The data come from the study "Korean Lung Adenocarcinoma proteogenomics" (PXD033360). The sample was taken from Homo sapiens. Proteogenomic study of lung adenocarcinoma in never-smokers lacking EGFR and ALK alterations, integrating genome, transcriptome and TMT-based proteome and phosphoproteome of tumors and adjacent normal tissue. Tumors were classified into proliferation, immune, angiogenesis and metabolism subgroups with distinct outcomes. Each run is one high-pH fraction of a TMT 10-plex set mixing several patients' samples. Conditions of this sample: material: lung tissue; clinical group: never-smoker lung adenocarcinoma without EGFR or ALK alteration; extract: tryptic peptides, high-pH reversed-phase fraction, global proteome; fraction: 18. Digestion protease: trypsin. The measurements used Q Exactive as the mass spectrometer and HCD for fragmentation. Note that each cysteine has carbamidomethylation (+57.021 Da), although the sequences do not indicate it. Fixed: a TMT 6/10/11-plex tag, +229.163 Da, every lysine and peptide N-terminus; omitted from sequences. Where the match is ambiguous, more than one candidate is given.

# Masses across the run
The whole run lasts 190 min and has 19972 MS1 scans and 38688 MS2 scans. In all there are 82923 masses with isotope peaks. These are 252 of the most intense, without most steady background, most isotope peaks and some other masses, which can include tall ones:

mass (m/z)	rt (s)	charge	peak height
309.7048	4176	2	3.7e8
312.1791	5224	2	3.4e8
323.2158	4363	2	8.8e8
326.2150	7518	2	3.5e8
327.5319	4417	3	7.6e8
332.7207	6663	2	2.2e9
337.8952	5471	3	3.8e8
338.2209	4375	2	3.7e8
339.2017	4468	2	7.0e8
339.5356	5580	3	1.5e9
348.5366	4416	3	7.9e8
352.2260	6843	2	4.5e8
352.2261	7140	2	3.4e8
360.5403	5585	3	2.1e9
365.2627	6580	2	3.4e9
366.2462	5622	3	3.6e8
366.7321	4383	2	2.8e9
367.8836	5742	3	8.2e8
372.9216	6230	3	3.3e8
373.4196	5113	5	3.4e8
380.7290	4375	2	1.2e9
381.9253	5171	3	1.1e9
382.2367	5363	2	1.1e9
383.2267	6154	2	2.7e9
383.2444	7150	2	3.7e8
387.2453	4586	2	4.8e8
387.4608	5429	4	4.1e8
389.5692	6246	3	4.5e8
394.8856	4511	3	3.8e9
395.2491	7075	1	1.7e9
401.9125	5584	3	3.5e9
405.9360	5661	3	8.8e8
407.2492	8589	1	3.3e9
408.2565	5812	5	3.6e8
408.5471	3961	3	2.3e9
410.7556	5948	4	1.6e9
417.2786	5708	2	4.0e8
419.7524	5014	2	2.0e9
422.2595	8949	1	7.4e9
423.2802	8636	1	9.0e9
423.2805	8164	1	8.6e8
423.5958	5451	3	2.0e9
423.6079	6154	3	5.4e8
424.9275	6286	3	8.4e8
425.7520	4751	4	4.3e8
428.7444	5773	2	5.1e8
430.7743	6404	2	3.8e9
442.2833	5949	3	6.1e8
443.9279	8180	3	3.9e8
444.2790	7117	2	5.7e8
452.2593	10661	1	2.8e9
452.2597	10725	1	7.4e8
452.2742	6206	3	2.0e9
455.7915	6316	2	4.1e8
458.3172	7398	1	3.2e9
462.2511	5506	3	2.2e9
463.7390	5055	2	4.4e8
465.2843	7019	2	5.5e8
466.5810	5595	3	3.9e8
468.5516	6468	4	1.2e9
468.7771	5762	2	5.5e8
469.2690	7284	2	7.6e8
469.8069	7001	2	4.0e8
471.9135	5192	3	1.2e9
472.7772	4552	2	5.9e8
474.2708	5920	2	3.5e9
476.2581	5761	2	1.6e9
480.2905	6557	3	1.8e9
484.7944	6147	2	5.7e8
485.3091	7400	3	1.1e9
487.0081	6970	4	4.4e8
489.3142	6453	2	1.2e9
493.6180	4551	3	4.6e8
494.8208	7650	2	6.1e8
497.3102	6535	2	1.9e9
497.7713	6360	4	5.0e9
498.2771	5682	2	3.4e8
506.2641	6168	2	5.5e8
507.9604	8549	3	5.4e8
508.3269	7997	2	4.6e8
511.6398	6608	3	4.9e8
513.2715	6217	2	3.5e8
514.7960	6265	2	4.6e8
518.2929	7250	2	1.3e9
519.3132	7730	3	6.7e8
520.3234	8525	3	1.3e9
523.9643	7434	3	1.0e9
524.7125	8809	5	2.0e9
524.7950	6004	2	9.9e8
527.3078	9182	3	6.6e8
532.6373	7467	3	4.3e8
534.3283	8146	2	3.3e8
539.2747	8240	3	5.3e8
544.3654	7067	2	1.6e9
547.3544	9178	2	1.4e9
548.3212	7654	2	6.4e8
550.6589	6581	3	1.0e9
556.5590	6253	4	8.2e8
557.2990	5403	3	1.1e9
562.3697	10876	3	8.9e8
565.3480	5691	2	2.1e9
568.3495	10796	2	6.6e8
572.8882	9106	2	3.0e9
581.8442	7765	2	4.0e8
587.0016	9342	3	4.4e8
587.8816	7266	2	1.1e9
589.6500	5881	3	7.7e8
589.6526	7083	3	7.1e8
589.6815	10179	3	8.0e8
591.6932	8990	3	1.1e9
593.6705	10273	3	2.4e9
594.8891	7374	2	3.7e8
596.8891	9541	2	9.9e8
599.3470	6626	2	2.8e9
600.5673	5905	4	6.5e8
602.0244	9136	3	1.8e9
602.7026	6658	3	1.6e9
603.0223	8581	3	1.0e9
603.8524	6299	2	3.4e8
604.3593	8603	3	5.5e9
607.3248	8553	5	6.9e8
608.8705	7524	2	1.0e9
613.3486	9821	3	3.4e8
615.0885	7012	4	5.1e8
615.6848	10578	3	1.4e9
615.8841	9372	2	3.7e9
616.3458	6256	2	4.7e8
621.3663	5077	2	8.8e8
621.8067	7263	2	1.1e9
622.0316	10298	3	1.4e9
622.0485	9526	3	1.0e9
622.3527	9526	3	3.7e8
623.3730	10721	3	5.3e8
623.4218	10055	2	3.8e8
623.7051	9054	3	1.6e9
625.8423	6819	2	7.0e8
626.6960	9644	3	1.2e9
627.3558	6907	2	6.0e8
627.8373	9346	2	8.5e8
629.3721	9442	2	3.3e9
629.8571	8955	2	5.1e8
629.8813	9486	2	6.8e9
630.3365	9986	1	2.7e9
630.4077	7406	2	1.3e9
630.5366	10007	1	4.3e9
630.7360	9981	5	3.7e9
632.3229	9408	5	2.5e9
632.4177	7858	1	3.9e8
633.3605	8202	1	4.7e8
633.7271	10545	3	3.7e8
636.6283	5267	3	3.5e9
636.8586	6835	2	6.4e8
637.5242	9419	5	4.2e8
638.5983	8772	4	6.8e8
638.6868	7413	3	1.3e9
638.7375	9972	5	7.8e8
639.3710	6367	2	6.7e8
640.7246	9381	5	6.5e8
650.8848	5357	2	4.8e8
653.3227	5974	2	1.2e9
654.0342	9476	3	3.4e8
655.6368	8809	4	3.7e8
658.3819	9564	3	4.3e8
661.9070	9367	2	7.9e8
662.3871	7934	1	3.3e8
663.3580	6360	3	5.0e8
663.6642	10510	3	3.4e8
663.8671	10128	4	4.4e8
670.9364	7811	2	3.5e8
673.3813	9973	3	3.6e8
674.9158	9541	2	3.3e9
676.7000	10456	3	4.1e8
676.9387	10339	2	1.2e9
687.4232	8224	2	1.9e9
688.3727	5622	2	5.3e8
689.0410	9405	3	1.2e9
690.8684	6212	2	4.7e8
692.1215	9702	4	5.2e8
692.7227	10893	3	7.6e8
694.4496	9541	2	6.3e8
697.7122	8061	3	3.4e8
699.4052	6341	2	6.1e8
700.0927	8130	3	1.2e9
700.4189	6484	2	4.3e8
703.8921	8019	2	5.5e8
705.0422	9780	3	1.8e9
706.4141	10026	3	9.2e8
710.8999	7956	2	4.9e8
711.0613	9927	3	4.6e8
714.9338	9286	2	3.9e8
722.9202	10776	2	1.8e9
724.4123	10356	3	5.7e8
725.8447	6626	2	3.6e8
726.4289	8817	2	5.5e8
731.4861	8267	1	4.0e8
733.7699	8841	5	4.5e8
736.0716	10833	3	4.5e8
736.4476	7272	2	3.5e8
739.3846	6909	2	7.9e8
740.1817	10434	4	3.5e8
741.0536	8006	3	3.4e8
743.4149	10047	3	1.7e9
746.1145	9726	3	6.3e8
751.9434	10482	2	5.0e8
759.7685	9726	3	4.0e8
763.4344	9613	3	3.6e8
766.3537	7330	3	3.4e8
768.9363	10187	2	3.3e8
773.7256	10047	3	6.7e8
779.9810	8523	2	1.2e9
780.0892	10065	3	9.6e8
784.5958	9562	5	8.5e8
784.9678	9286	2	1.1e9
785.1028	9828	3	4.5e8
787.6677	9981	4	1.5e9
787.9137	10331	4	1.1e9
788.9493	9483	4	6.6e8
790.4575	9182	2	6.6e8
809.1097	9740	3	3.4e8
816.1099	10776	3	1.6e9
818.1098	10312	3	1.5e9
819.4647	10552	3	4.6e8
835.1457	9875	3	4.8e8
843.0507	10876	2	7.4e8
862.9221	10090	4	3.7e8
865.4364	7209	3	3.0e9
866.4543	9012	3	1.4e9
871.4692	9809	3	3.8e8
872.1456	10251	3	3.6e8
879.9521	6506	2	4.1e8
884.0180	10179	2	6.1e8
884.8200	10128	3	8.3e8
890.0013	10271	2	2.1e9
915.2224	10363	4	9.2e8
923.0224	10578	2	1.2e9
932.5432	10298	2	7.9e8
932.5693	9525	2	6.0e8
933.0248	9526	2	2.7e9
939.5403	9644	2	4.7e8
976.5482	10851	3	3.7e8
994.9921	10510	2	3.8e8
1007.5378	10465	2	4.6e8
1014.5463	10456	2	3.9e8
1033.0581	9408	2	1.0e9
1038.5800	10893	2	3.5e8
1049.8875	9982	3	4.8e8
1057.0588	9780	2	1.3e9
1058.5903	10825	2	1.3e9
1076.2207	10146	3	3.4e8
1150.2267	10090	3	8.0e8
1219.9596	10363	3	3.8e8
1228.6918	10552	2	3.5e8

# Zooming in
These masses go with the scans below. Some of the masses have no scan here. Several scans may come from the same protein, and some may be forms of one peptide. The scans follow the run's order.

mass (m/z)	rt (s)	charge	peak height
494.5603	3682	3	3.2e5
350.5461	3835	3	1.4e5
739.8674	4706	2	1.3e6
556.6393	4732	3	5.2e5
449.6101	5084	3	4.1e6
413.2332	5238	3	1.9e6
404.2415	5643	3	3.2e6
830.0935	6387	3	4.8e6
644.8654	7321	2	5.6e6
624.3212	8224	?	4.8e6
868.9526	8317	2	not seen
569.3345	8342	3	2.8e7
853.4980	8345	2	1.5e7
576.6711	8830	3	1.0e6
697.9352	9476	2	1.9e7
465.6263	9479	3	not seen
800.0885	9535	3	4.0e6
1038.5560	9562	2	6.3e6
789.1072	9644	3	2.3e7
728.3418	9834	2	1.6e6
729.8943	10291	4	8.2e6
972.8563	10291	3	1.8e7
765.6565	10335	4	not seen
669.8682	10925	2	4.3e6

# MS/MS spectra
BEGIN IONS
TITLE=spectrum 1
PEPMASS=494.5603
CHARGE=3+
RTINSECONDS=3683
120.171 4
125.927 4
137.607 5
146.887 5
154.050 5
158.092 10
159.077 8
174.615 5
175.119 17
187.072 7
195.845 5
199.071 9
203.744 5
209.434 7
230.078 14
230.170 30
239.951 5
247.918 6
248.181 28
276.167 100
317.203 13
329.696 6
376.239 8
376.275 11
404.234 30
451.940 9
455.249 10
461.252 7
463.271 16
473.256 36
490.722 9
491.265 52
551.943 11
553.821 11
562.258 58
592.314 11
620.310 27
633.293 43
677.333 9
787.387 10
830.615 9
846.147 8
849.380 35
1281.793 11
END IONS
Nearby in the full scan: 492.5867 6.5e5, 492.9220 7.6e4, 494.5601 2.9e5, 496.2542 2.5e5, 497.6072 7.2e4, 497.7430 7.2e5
Interpreted peaks:
175.119: y1+ +R
276.167: y2+ +T
562.258: y5+ +GND
633.293: y6+ +A
317.203: b1+ +S
404.234: b2+ +S
491.265: b3+ +S
620.310: b4+ +E
677.333: b5+ +G
849.380: b7+ +GD
158.092: y1-NH3+
473.256: b3-H2O+
376.239: a2+
463.271: a3+
592.314: a4+
159.077: EG-CO internal
187.072: EG internal
230.078: ND internal
230.170: cleaved tag
Leading candidate: SSSEGGDAGNDTR
Confidence: 99%

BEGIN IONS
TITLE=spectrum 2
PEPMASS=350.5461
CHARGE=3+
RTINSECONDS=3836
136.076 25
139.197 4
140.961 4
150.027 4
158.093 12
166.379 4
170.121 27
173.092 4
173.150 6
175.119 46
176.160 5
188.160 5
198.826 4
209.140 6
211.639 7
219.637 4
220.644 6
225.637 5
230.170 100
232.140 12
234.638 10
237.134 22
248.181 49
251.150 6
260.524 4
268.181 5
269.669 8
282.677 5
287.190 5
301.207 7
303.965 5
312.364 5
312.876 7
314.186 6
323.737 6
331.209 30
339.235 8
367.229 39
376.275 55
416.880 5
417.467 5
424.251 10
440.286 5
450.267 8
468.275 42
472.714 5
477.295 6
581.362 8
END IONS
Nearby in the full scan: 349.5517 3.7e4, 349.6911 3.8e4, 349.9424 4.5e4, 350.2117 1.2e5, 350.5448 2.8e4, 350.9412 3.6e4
Interpreted peaks:
175.119: y1+ +R
232.140: y2+ +G
331.209: y3+ +V
367.229: b1+ +H
468.275: b2+ +T
581.362: b3+ +L
158.093: y1-NH3+
314.186: y3-NH3+
450.267: b2-H2O+
225.637: b2-H2O++
339.235: a1+
440.286: a2+
230.170: cleaved tag
Leading candidate: HTLHVGR picked at isotope +1
Confidence: 98%

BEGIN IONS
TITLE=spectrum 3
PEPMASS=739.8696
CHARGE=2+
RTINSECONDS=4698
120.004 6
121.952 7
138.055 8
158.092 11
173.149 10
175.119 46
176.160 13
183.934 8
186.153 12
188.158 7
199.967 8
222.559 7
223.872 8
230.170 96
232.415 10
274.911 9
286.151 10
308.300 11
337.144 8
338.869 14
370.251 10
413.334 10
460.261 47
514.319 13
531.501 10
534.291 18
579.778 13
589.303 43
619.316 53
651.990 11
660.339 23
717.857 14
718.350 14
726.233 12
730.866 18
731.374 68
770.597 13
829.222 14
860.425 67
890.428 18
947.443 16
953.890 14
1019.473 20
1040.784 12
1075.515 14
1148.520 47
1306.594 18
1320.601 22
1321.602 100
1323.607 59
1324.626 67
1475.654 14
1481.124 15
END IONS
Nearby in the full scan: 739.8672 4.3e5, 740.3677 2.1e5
Interpreted peaks:
175.119: y1+ +R
619.316: y6+
890.428: y9+ +AAE
1019.473: y10+ +E
1148.520: y11+ +E
460.261: b2+ +TE
589.303: b3+ +E
660.339: b4+ +A
731.374: b5+ +A
860.425: b6+ +E
947.443: b7+ +S
1075.515: b8+ +Q
158.092: y1-NH3+
286.151: y3-NH3+
730.866: parent-H2O++
230.170: cleaved tag
Leading candidate: TEEAAESQTAGR
Confidence: 99%

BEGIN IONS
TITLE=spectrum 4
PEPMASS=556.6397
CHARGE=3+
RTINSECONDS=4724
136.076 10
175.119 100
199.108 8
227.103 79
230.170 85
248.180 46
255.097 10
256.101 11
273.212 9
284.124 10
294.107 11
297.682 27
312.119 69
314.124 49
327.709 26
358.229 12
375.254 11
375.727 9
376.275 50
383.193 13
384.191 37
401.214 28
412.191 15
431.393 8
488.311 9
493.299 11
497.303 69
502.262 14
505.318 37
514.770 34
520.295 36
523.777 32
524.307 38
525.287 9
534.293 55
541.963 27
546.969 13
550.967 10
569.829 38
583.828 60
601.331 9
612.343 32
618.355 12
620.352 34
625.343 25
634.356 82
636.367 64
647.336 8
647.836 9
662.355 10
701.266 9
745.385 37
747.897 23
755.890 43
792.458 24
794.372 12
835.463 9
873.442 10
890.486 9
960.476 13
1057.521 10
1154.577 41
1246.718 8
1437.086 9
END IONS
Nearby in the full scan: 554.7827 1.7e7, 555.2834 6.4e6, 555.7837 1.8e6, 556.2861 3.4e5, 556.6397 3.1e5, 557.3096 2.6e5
Interpreted peaks:
175.119: y1+ +R
401.214: y3+ +PE
502.262: y4+ +T
601.331: y5+ +V
745.385: y7+ +GS
873.442: y9+ +GA
960.476: y10+ +S
1057.521: y11+ +P
1154.577: y12+ +P
358.229: b1+ +Q
534.293: b9++
583.828: b10++ +V
634.356: b11++ +T
384.191: y3-NH3+
647.336: y13-NH3++
497.303: b2-NH3+
297.682: b3-NH3++
835.463: b6-NH3+
525.287: b9-H2O++
625.343: b11-H2O++
550.967: parent-NH3+++
230.170: cleaved tag
647.836: y13-NH3++ M+1
Leading candidate: QRPPSGAGSVTPER
Confidence: 99%

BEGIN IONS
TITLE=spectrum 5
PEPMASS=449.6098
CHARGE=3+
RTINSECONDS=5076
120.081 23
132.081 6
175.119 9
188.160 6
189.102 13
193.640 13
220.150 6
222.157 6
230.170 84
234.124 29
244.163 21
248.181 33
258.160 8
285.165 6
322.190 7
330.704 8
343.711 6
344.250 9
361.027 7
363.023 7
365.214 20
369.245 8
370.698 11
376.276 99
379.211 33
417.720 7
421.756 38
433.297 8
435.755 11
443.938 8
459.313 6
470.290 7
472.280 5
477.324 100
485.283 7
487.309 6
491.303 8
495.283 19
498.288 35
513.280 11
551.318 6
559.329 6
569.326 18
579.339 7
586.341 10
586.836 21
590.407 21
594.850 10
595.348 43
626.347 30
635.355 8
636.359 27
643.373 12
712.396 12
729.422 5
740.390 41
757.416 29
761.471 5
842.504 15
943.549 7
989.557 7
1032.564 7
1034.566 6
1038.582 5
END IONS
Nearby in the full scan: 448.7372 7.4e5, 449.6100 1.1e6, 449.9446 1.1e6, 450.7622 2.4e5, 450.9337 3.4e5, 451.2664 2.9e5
Interpreted peaks:
376.276: y1+ +K
477.324: y2+ +T
590.407: y3+ +L
761.471: y5+ +GN
193.640: b1++ +R
258.160: b2++ +E
643.373: b4+ +AG
322.190: b4++
757.416: b5+ +N
379.211: b5++
435.755: b6++ +L
459.313: y2-H2O+
943.549: y7-H2O+
498.288: b2-NH3+
569.326: b3-NH3+
285.165: b3-NH3++
626.347: b4-NH3+
740.390: b5-NH3+
370.698: b5-NH3++
729.422: a5+
443.938: parent-NH3+++
230.170: cleaved tag
Leading candidate: REAGNLTK
Confidence: 99%

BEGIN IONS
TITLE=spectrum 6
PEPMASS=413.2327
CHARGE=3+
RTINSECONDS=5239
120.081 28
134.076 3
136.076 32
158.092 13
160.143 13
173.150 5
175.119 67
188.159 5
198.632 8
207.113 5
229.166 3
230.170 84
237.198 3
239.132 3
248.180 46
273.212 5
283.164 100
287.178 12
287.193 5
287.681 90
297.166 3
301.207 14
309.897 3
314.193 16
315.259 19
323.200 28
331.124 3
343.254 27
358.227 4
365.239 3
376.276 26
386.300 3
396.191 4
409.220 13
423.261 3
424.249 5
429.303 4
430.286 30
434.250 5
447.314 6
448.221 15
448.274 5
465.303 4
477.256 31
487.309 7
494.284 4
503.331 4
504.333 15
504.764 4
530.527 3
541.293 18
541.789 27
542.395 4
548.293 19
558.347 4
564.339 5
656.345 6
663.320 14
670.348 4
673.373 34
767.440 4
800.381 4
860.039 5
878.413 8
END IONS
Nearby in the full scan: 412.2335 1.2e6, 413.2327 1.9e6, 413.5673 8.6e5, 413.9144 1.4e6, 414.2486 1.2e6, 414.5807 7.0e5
Interpreted peaks:
175.119: y1+ +R
494.284: y3+ +YR
283.164: y4++ +A
448.221: y7++ +SQD
343.254: b1+ +L
430.286: b2+ +S
558.347: b3+ +Q
673.373: b4+ +D
158.092: y1-NH3+
314.193: y2-NH3+
477.256: y3-NH3+
239.132: y3-NH3++
548.293: y4-NH3+
663.320: y5-NH3+
396.191: y6-NH3++
878.413: y7-NH3+
656.345: b4-NH3+
315.259: a1+
331.124: SQD internal
136.076: Y immonium
230.170: cleaved tag
Leading candidate: LSQDAYRR
Confidence: 90%

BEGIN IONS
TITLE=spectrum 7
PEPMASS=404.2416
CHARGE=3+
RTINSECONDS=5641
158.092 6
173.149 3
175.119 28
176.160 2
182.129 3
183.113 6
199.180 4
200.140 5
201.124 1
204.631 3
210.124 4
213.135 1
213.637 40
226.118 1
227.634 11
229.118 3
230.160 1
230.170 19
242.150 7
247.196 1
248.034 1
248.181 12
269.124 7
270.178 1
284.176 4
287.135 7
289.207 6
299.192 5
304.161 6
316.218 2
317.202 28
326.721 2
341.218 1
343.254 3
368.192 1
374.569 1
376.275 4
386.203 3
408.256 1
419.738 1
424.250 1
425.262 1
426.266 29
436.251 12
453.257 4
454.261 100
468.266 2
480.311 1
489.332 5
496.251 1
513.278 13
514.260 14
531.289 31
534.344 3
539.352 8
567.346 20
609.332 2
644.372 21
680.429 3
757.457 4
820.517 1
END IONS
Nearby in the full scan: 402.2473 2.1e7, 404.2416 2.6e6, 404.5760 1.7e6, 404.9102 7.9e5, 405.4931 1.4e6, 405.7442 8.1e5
Interpreted peaks:
175.119: y1+ +R
304.161: y2+ +E
531.289: y4+ +QV
644.372: y5+ +I
757.457: y6+ +L
317.202: b1+ +S
454.261: b2+ +H
227.634: b2++
567.346: b3+ +L
284.176: b3++
680.429: b4+ +I
158.092: y1-NH3+
287.135: y2-NH3+
386.203: y3-NH3+
513.278: y4-H2O+
514.260: y4-NH3+
436.251: b2-H2O+
289.207: a1+
426.266: a2+
539.352: a3+
201.124: VE-CO internal
229.118: VE internal
242.150: IQ internal
341.218: IQV internal
230.170: cleaved tag
Leading candidate: SHLIQVER
Confidence: 99%

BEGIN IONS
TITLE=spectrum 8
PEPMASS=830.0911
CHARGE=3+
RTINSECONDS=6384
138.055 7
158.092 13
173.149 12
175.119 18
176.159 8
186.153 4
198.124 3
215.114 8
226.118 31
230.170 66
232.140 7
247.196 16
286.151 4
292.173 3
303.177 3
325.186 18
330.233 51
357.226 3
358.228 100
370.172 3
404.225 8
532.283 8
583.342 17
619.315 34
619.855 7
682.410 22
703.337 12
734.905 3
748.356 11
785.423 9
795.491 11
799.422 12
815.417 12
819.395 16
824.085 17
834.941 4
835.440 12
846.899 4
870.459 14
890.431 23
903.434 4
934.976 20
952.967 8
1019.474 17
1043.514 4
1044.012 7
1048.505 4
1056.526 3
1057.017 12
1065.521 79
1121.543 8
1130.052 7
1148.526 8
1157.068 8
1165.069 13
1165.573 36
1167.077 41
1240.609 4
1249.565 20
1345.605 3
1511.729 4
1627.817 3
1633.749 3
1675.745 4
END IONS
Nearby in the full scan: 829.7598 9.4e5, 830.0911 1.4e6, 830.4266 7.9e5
Interpreted peaks:
175.119: y1+ +R
232.140: y2+ +G
303.177: y3+ +A
404.225: y4+ +T
532.283: y5+ +Q
619.315: y6+ +S
748.356: y7+ +E
819.395: y8+ +A
890.431: y9+ +A
1019.474: y10+ +E
1148.526: y11+ +E
1249.565: y12+ +T
703.337: y13++ +R
846.899: y16++ +GTE
903.434: y17++ +L
952.967: y18++ +V
1065.521: y20++ +PQ
358.228: b1+ +Q
583.342: b3+ +PQ
682.410: b4+ +V
795.491: b5+ +L
619.855: b9++
734.905: b11++ +TE
799.422: b12++ +E
834.941: b13++ +A
870.459: b14++ +A
934.976: b15++ +E
158.092: y1-NH3+
215.114: y2-NH3+
286.151: y3-NH3+
1675.745: y16-NH3+
1056.526: y20-H2O++
1057.017: y20-NH3++
330.233: a1+
824.085: parent-NH3+++
198.124: PQ-CO internal
226.118: PQ internal
325.186: PQV internal
230.170: cleaved tag
835.440: b13++ M+1
Leading candidate: QPQVLGTERTEEAAESQTAGR picked at isotope +1
Confidence: 99%

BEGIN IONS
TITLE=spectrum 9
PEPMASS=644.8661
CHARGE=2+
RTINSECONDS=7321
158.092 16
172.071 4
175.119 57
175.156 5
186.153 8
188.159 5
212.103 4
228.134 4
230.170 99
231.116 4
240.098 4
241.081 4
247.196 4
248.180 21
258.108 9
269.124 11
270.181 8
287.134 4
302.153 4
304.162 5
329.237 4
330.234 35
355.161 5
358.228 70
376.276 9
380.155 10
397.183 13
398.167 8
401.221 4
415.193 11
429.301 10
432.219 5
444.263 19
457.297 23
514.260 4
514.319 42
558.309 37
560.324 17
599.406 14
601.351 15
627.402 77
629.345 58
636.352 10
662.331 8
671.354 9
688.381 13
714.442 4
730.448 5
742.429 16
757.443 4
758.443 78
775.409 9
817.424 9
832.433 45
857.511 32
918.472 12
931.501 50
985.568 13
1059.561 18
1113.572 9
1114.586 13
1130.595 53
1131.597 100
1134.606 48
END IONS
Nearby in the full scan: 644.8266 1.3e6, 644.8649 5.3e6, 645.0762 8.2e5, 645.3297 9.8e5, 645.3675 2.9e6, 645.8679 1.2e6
Interpreted peaks:
175.119: y1+ +R
304.162: y2+ +E
432.219: y3+ +Q
662.331: y5+ +MV
775.409: y6+ +L
832.433: y7+ +G
931.501: y8+ +V
358.228: b1+ +Q
457.297: b2+ +V
514.319: b3+ +G
627.402: b4+ +L
758.443: b5+ +M
857.511: b6+ +V
985.568: b7+ +Q
158.092: y1-NH3+
287.134: y2-NH3+
415.193: y3-NH3+
514.260: y4-NH3+
330.234: a1+
429.301: a2+
599.406: a4+
730.448: a5+
636.352: parent-NH3++
228.134: VQ internal
231.116: MV internal
240.098: QE-H2O internal
258.108: QE internal
270.181: VGL internal
302.153: GLM internal
401.221: VGLM internal
230.170: cleaved tag
Leading candidate: QVGLMVQER
Confidence: 99%

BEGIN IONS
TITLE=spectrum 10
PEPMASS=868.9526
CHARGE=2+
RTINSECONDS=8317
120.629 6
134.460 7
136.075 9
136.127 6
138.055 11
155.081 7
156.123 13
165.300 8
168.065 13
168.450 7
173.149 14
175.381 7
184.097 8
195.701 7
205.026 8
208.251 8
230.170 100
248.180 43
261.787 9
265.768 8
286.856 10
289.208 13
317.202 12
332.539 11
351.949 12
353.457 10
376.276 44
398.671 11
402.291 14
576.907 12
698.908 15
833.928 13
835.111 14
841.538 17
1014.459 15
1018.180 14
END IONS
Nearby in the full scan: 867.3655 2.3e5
Interpreted peaks: -
Leading candidate: unknown

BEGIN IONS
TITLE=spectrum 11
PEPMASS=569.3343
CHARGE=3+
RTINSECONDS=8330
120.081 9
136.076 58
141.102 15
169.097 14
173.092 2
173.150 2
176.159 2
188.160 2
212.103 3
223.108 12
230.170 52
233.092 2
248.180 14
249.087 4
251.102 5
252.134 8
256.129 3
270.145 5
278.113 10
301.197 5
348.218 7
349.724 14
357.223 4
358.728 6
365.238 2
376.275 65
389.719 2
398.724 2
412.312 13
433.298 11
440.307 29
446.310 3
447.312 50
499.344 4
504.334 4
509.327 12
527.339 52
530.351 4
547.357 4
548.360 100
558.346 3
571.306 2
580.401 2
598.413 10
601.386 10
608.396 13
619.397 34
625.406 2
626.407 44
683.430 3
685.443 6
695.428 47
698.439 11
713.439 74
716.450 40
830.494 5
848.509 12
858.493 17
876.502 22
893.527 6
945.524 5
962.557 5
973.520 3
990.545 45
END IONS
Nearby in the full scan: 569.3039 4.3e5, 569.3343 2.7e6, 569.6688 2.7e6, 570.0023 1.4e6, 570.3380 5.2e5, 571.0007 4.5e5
Interpreted peaks:
376.275: y1+ +K
447.312: y2+ +A
548.360: y3+ +T
619.397: y4+ +A
716.450: y5+ +P
358.728: y5++
830.494: y6+ +N
440.307: b2+ +PI
527.339: b3+ +S
626.407: b4+ +V
713.439: b5+ +S
876.502: b6+ +Y
990.545: b7+ +N
530.351: y3-H2O+
601.386: y4-H2O+
301.197: y4-H2O++
698.439: y5-H2O+
349.724: y5-H2O++
509.327: b3-H2O+
608.396: b4-H2O+
695.428: b5-H2O+
858.493: b6-H2O+
973.520: b7-NH3+
412.312: a2+
499.344: a3+
598.413: a4+
685.443: a5+
848.509: a6+
962.557: a7+
141.102: PA-CO internal
169.097: PA internal
173.092: AT internal
212.103: NP internal
223.108: SY-CO internal
233.092: SY-H2O internal
251.102: SY internal
252.134: PAT-H2O internal
270.145: PAT internal
278.113: YN internal
136.076: Y immonium
230.170: cleaved tag
Leading candidate: PISVSYNPATAK
Confidence: 99%

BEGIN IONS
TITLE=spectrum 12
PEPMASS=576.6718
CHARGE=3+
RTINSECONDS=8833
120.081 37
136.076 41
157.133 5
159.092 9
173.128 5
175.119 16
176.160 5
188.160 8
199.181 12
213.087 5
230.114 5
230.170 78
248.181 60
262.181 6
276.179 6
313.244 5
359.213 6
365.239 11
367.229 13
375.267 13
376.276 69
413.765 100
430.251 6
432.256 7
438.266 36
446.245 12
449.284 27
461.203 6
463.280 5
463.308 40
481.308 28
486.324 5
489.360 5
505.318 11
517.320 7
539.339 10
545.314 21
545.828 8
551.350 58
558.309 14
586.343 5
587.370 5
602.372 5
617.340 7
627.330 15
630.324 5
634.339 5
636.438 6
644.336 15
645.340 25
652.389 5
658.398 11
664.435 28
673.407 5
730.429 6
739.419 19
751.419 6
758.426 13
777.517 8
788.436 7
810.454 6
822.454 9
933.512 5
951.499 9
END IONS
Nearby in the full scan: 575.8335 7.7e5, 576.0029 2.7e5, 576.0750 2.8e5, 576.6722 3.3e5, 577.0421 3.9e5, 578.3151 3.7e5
Interpreted peaks: -
Leading candidate: unidentified

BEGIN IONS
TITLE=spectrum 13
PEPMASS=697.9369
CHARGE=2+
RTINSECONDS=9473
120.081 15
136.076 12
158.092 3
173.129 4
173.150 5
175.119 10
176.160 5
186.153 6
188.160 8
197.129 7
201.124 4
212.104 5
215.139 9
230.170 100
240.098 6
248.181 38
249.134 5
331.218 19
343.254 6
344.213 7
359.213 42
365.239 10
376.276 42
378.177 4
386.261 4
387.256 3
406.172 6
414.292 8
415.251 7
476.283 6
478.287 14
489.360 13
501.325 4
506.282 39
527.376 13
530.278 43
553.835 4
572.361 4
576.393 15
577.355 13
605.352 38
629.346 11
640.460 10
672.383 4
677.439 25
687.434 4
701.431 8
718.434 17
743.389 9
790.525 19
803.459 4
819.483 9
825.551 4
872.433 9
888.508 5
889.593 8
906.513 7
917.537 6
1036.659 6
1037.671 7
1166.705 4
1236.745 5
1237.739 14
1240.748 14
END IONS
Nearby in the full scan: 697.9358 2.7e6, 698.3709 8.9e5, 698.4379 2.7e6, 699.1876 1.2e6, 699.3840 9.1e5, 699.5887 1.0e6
Interpreted peaks:
376.276: y1+ +K
489.360: y2+ +L
576.393: y3+ +S
677.439: y4+ +T
790.525: y5+ +I
889.593: y6+ +V
1036.659: y7+ +F
359.213: b1+ +E
506.282: b2+ +F
605.352: b3+ +V
718.434: b4+ +I
819.483: b5+ +T
906.513: b6+ +S
387.256: y5-NH3++
888.508: b6-H2O+
331.218: a1+
478.287: a2+
577.355: a3+
173.129: SL-CO internal
197.129: IT-H2O internal
201.124: SL internal
215.139: IT internal
120.081: F immonium
230.170: cleaved tag
1037.671: y7+ M+1
Leading candidate: EFVITSLK
Confidence: 99%

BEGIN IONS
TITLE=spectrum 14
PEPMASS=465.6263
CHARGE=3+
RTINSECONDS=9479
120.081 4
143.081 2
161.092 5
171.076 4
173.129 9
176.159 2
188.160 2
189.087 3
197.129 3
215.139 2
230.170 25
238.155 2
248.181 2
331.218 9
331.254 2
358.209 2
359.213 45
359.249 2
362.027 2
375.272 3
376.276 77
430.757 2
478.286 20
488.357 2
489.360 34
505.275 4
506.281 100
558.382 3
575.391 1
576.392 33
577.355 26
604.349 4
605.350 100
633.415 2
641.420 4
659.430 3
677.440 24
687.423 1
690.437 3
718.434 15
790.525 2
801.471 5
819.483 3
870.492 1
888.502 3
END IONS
The same neutral mass as scan 13, at another charge and at about the same time. The peaks in common include scan 13's b3+, b4+, b5+, y1+, y2+, y3+, y4+ and y5+.
Interpreted peaks:
376.276: y1+ +K
489.360: y2+ +L
576.392: y3+ +S
677.440: y4+ +T
790.525: y5+ +I
359.213: b1+ +E
506.281: b2+ +F
605.350: b3+ +V
718.434: b4+ +I
819.483: b5+ +T
359.249: y1-NH3+
558.382: y3-H2O+
659.430: y4-H2O+
801.471: b5-H2O+
888.502: b6-H2O+
331.218: a1+
478.286: a2+
577.355: a3+
690.437: a4+
161.092: TS-CO internal
171.076: TS-H2O internal
189.087: TS internal
197.129: IT-H2O internal
215.139: IT internal
120.081: F immonium
230.170: cleaved tag
Leading candidate: EFVITSLK
Confidence: 99%

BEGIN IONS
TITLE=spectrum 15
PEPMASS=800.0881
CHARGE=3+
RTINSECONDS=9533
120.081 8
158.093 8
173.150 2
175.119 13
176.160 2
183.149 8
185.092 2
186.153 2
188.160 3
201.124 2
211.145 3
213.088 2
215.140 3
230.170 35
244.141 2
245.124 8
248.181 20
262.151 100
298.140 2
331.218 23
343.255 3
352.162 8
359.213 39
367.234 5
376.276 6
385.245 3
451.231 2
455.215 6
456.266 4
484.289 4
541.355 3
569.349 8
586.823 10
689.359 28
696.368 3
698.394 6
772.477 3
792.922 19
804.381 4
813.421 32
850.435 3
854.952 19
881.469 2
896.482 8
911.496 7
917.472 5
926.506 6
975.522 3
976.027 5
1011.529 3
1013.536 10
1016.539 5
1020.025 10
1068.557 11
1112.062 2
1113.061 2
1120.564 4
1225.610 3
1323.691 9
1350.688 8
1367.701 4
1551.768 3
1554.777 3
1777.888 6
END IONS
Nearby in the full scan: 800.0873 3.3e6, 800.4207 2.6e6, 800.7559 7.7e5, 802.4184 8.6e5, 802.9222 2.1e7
Interpreted peaks:
175.119: y1+ +R
262.151: y2+ +S
689.359: y6+
804.381: y7+ +D
917.472: y8+ +L
1016.539: y9+ +V
586.823: y10++ +R
792.922: y14++
850.435: y15++ +D
1020.025: y18++ +PIE
359.213: b1+ +E
456.266: b2+ +P
569.349: b3+ +I
698.394: b4+ +E
813.421: b5+ +D
926.506: b6+ +L
1013.536: b7+ +S
1225.610: b9+ +PD
854.952: b13++
911.496: b14++ +L
975.522: b15++ +Q
1068.557: b17++ +AD
1112.062: b18++ +S
158.093: y1-NH3+
244.141: y2-H2O+
245.124: y2-NH3+
1367.701: y12-NH3+
331.218: a1+
541.355: a3+
183.149: PI-CO internal
185.092: SP internal
201.124: LS internal
211.145: PI internal
213.088: PD internal
455.215: PIED internal
484.289: DRVL internal
696.368: PDRVLD internal
230.170: cleaved tag
976.027: b15++ M+1
Leading candidate: EPIEDLSPDRVLDLQADSR picked at isotope +1
Confidence: 99%

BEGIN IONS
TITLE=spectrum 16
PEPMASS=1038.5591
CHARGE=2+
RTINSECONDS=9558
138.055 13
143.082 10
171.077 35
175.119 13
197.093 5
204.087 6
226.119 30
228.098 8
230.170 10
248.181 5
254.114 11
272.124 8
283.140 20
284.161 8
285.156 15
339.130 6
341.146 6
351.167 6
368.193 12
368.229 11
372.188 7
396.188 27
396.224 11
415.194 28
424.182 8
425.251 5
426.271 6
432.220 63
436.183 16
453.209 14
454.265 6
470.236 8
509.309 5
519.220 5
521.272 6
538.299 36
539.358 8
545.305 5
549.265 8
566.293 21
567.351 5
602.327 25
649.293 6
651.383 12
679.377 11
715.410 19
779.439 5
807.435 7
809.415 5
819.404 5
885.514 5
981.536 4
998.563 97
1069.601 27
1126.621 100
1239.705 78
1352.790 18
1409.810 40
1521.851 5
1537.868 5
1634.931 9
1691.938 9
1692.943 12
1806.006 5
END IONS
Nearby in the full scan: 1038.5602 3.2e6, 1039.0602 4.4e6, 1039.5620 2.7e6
Interpreted peaks: -
Leading candidate: unknown

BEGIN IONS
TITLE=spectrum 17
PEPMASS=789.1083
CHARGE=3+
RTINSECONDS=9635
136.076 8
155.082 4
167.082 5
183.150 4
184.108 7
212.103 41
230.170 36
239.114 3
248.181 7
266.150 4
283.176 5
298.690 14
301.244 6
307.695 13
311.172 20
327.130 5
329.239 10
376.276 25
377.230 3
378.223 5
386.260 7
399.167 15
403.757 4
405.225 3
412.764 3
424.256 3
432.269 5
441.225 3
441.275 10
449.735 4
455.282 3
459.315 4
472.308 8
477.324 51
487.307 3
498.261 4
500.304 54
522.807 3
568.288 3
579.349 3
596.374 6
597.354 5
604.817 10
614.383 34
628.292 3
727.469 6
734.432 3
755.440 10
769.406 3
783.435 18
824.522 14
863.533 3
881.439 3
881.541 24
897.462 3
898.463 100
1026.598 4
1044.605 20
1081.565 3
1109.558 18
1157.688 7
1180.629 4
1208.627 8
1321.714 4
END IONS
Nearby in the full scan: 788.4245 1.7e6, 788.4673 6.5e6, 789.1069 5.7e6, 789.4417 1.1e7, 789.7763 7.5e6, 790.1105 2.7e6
Interpreted peaks:
376.276: y1+ +K
477.324: y2+ +T
614.383: y3+ +H
307.695: y3++
727.469: y4+ +L
824.522: y5+ +P
412.764: y5++
881.541: y6+ +G
441.275: y6++
1044.605: y7+ +Y
522.807: y7++
1157.688: y8+ +L
579.349: y8++
734.432: y11++ +PNV
329.239: b1+ +V
386.260: b2+ +G
500.304: b3+ +N
597.354: b4+ +P
783.435: b5+ +W
898.463: b6+ +D
1109.558: b8+ +PN
1208.627: b9+ +V
1321.714: b10+ +L
459.315: y2-H2O+
596.374: y3-H2O+
298.690: y3-H2O++
403.757: y5-H2O++
863.533: y6-H2O+
432.269: y6-H2O++
1026.598: y7-H2O+
881.439: b6-NH3+
301.244: a1+
472.308: a3+
755.440: a5+
1081.565: a8+
1180.629: a9+
155.082: GP internal
184.108: NP-CO internal
212.103: NP internal
239.114: HT internal
311.172: PNV internal
327.130: DPN internal
399.167: PWD internal
405.225: GPLH internal
424.256: PNVL internal
136.076: Y immonium
230.170: cleaved tag
Leading candidate: VGNPWDPNVLYGPLHTK
Confidence: 99%

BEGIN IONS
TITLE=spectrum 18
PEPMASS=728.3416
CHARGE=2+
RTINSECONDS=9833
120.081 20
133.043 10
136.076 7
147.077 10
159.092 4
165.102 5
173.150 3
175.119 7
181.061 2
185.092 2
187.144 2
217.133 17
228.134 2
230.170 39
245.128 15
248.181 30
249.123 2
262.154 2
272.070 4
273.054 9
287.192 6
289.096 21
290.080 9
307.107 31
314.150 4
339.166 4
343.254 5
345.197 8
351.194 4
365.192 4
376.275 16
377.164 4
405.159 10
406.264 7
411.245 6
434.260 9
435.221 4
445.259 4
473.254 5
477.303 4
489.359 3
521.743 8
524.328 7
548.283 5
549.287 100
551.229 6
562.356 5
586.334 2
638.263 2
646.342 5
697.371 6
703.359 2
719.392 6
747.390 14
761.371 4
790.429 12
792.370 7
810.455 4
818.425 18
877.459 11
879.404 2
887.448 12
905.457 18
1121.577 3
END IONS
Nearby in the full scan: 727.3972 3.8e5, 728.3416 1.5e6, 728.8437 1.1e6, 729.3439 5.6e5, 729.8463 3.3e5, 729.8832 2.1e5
Interpreted peaks:
147.077: y1+ +Q
307.107: y2+ +C
551.229: y4+ +PF
638.263: y5+ +S
287.192: b1+ +G
434.260: b2+ +F
549.287: b3+ +D
646.342: b4+ +P
747.390: b5+ +T
818.425: b6+ +A
905.457: b7+ +S
289.096: y2-H2O+
290.080: y2-NH3+
887.448: b7-H2O+
406.264: a2+
719.392: a5+
790.429: a6+
877.459: a7+
185.092: SP internal
217.133: PF-CO internal
245.128: PF internal
405.159: PFC internal
120.081: F immonium
133.043: C(cam) immonium
230.170: cleaved tag
Leading candidate: GFDPTASPFCQ
Confidence: 99%

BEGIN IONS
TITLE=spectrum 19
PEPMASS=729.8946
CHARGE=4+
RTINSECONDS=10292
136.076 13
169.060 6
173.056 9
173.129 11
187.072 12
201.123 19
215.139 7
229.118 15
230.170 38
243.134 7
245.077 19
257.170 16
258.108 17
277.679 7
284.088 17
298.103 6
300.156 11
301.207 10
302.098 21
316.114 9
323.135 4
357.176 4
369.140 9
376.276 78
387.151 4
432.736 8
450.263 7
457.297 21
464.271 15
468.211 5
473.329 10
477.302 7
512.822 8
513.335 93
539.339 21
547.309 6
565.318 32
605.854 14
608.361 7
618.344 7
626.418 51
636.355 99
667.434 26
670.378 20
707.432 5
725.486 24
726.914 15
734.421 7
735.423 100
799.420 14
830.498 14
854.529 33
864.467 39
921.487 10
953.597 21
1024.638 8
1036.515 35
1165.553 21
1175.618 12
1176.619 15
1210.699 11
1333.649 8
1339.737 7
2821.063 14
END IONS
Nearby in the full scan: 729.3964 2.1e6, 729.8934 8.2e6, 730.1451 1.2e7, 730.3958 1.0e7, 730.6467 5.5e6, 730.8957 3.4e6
Interpreted peaks:
376.276: y1+ +K
513.335: y2+ +H
257.170: y2++
626.418: y3+ +I
725.486: y4+ +V
854.529: y5+ +E
953.597: y6+ +V
477.302: y6++
1024.638: y7+ +A
512.822: y7++
1210.699: y9+ +GE
605.854: y9++
1339.737: y10+ +E
670.378: y10++
726.914: y11++ +L
1176.619: y20++
301.207: b1+ +A
464.271: b2+ +Y
565.318: b3+ +T
636.355: b4+ +A
735.423: b5+ +V
864.467: b6+ +E
921.487: b7+ +G
1036.515: b8+ +D
1165.553: b9+ +E
547.309: b3-H2O+
618.344: b4-H2O+
1333.649: b11-H2O+
608.361: a4+
707.432: a5+
169.060: EG-H2O internal
173.056: GD internal
173.129: SL-CO internal
187.072: EG internal
201.123: SL internal
215.139: LE-CO internal
229.118: VE internal
243.134: LE internal
245.077: DE internal
258.108: GEA internal
284.088: EGD-H2O internal
298.103: EGE-H2O internal
300.156: AVE internal
302.098: EGD internal
316.114: EGE internal
357.176: AVEG internal
387.151: EGEA internal
136.076: Y immonium
230.170: cleaved tag
Leading candidate: AYTAVEGDEVSLLEGEAVEVIHK
Confidence: 99%

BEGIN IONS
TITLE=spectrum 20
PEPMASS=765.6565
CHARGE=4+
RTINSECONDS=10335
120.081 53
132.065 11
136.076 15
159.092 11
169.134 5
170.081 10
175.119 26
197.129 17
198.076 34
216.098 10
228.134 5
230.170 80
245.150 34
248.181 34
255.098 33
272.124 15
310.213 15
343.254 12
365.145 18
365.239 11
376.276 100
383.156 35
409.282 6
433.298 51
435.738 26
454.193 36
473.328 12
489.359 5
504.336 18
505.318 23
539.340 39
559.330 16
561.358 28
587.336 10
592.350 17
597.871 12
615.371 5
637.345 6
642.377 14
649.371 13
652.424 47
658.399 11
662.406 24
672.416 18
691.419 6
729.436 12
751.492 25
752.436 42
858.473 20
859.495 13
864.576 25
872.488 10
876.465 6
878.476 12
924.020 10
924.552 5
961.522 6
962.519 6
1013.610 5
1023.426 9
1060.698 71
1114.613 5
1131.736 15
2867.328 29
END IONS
Interpreted peaks: -
Leading candidate: none found

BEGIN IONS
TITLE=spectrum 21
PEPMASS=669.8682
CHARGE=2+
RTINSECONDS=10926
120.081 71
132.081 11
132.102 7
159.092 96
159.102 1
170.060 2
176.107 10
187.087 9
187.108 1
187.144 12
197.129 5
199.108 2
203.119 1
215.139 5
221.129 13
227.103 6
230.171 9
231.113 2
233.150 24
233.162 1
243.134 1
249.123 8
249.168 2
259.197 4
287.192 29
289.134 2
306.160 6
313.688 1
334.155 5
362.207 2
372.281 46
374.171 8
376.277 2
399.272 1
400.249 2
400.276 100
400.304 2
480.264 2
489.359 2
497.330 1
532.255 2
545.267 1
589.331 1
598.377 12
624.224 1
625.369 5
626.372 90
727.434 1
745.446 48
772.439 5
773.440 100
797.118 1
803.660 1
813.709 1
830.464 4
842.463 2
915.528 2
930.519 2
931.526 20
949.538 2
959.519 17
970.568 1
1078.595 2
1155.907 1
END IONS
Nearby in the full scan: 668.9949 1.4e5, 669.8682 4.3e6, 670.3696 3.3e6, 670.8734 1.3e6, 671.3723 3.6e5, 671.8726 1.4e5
Interpreted peaks:
132.102: y1+ +I
233.150: y2+ +T
287.192: b1+ +G
400.276: b2+ +I
497.330: b3+ +P
626.372: b4+ +E
773.440: b5+ +F
959.519: b6+ +W
215.139: y2-H2O+
362.207: y3-H2O+
259.197: a1+
372.281: a2+
598.377: a4+
745.446: a5+
931.526: a6+
199.108: PE-CO internal
221.129: FT-CO internal
227.103: PE internal
231.113: FT-H2O internal
249.123: FT internal
306.160: FW-CO internal
334.155: FW internal
374.171: PEF internal
120.081: F immonium
159.092: W immonium
230.171: cleaved tag
Leading candidate: GIPEFWFTI
Confidence: 99%

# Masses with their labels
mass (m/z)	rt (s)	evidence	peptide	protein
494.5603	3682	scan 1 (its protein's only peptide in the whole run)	SSSEGGDAGNDTR	HDGFL3 (rests on one peptide)
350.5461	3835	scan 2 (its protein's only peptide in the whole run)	HTLHVGR picked at isotope +1	CDC42EP5 (rests on one peptide)
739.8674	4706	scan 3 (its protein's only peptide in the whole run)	TEEAAESQTAGR	APOBR (rests on one peptide)
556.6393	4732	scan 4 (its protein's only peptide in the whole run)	QRPPSGAGSVTPER	MBTPS1 (rests on one peptide)
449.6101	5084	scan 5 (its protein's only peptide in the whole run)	REAGNLTK	SSNA1 (rests on one peptide)
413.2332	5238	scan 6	LSQDAYRR	NCF1B (or a close relative)
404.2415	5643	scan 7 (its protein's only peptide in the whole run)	SHLIQVER	MAD1L1 (rests on one peptide)
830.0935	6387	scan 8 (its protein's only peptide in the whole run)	QPQVLGTERTEEAAESQTAGR picked at isotope +1	APOBR (rests on one peptide)
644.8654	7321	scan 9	QVGLMVQER	ALDH7A1
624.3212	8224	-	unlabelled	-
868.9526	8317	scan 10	unlabelled	-
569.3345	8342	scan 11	PISVSYNPATAK	CA1
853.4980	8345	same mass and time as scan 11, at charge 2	PISVSYNPATAK	CA1
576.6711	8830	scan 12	unlabelled	-
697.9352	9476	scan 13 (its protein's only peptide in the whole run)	EFVITSLK	ATP13A1 (rests on one peptide)
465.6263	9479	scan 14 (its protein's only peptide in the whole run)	EFVITSLK	ATP13A1 (rests on one peptide)
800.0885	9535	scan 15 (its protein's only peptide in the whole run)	EPIEDLSPDRVLDLQADSR picked at isotope +1	ATP13A1 (rests on one peptide)
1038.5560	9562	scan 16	unlabelled	-
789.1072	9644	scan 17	VGNPWDPNVLYGPLHTK	ALDH7A1
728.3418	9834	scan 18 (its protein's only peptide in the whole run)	GFDPTASPFCQ	ZC3H4 (rests on one peptide)
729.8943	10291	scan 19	AYTAVEGDEVSLLEGEAVEVIHK	NCF1B (or a close relative)
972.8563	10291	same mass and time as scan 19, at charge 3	AYTAVEGDEVSLLEGEAVEVIHK	NCF1B (or a close relative)
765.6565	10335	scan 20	unlabelled	-
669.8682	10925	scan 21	GIPEFWFTI	NAP1L4

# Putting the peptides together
- Scans 3 and 8: 2 peptides of Apolipoprotein B receptor (APOBR, Q0VD83). These scans cover residues 427-447 of its 1097 residues.
- Scans 6 and 19: 2 peptides of Putative neutrophil cytosol factor 1B (NCF1B, A6NI72). These scans cover residues 237-259 and 320-327 of its 391 residues. Each could also come from a close relative.
- Scans 9 and 17: 2 peptides of Alpha-aminoadipic semialdehyde dehydrogenase (ALDH7A1, P49419). These scans cover residues 281-289 and 359-375 of its 539 residues.
- Scans 13, 14 and 15: 2 peptides of Endoplasmic reticulum transmembrane helix translocase (ATP13A1, Q9HD20). These scans cover residues 362-380 and 846-853 of its 1204 residues.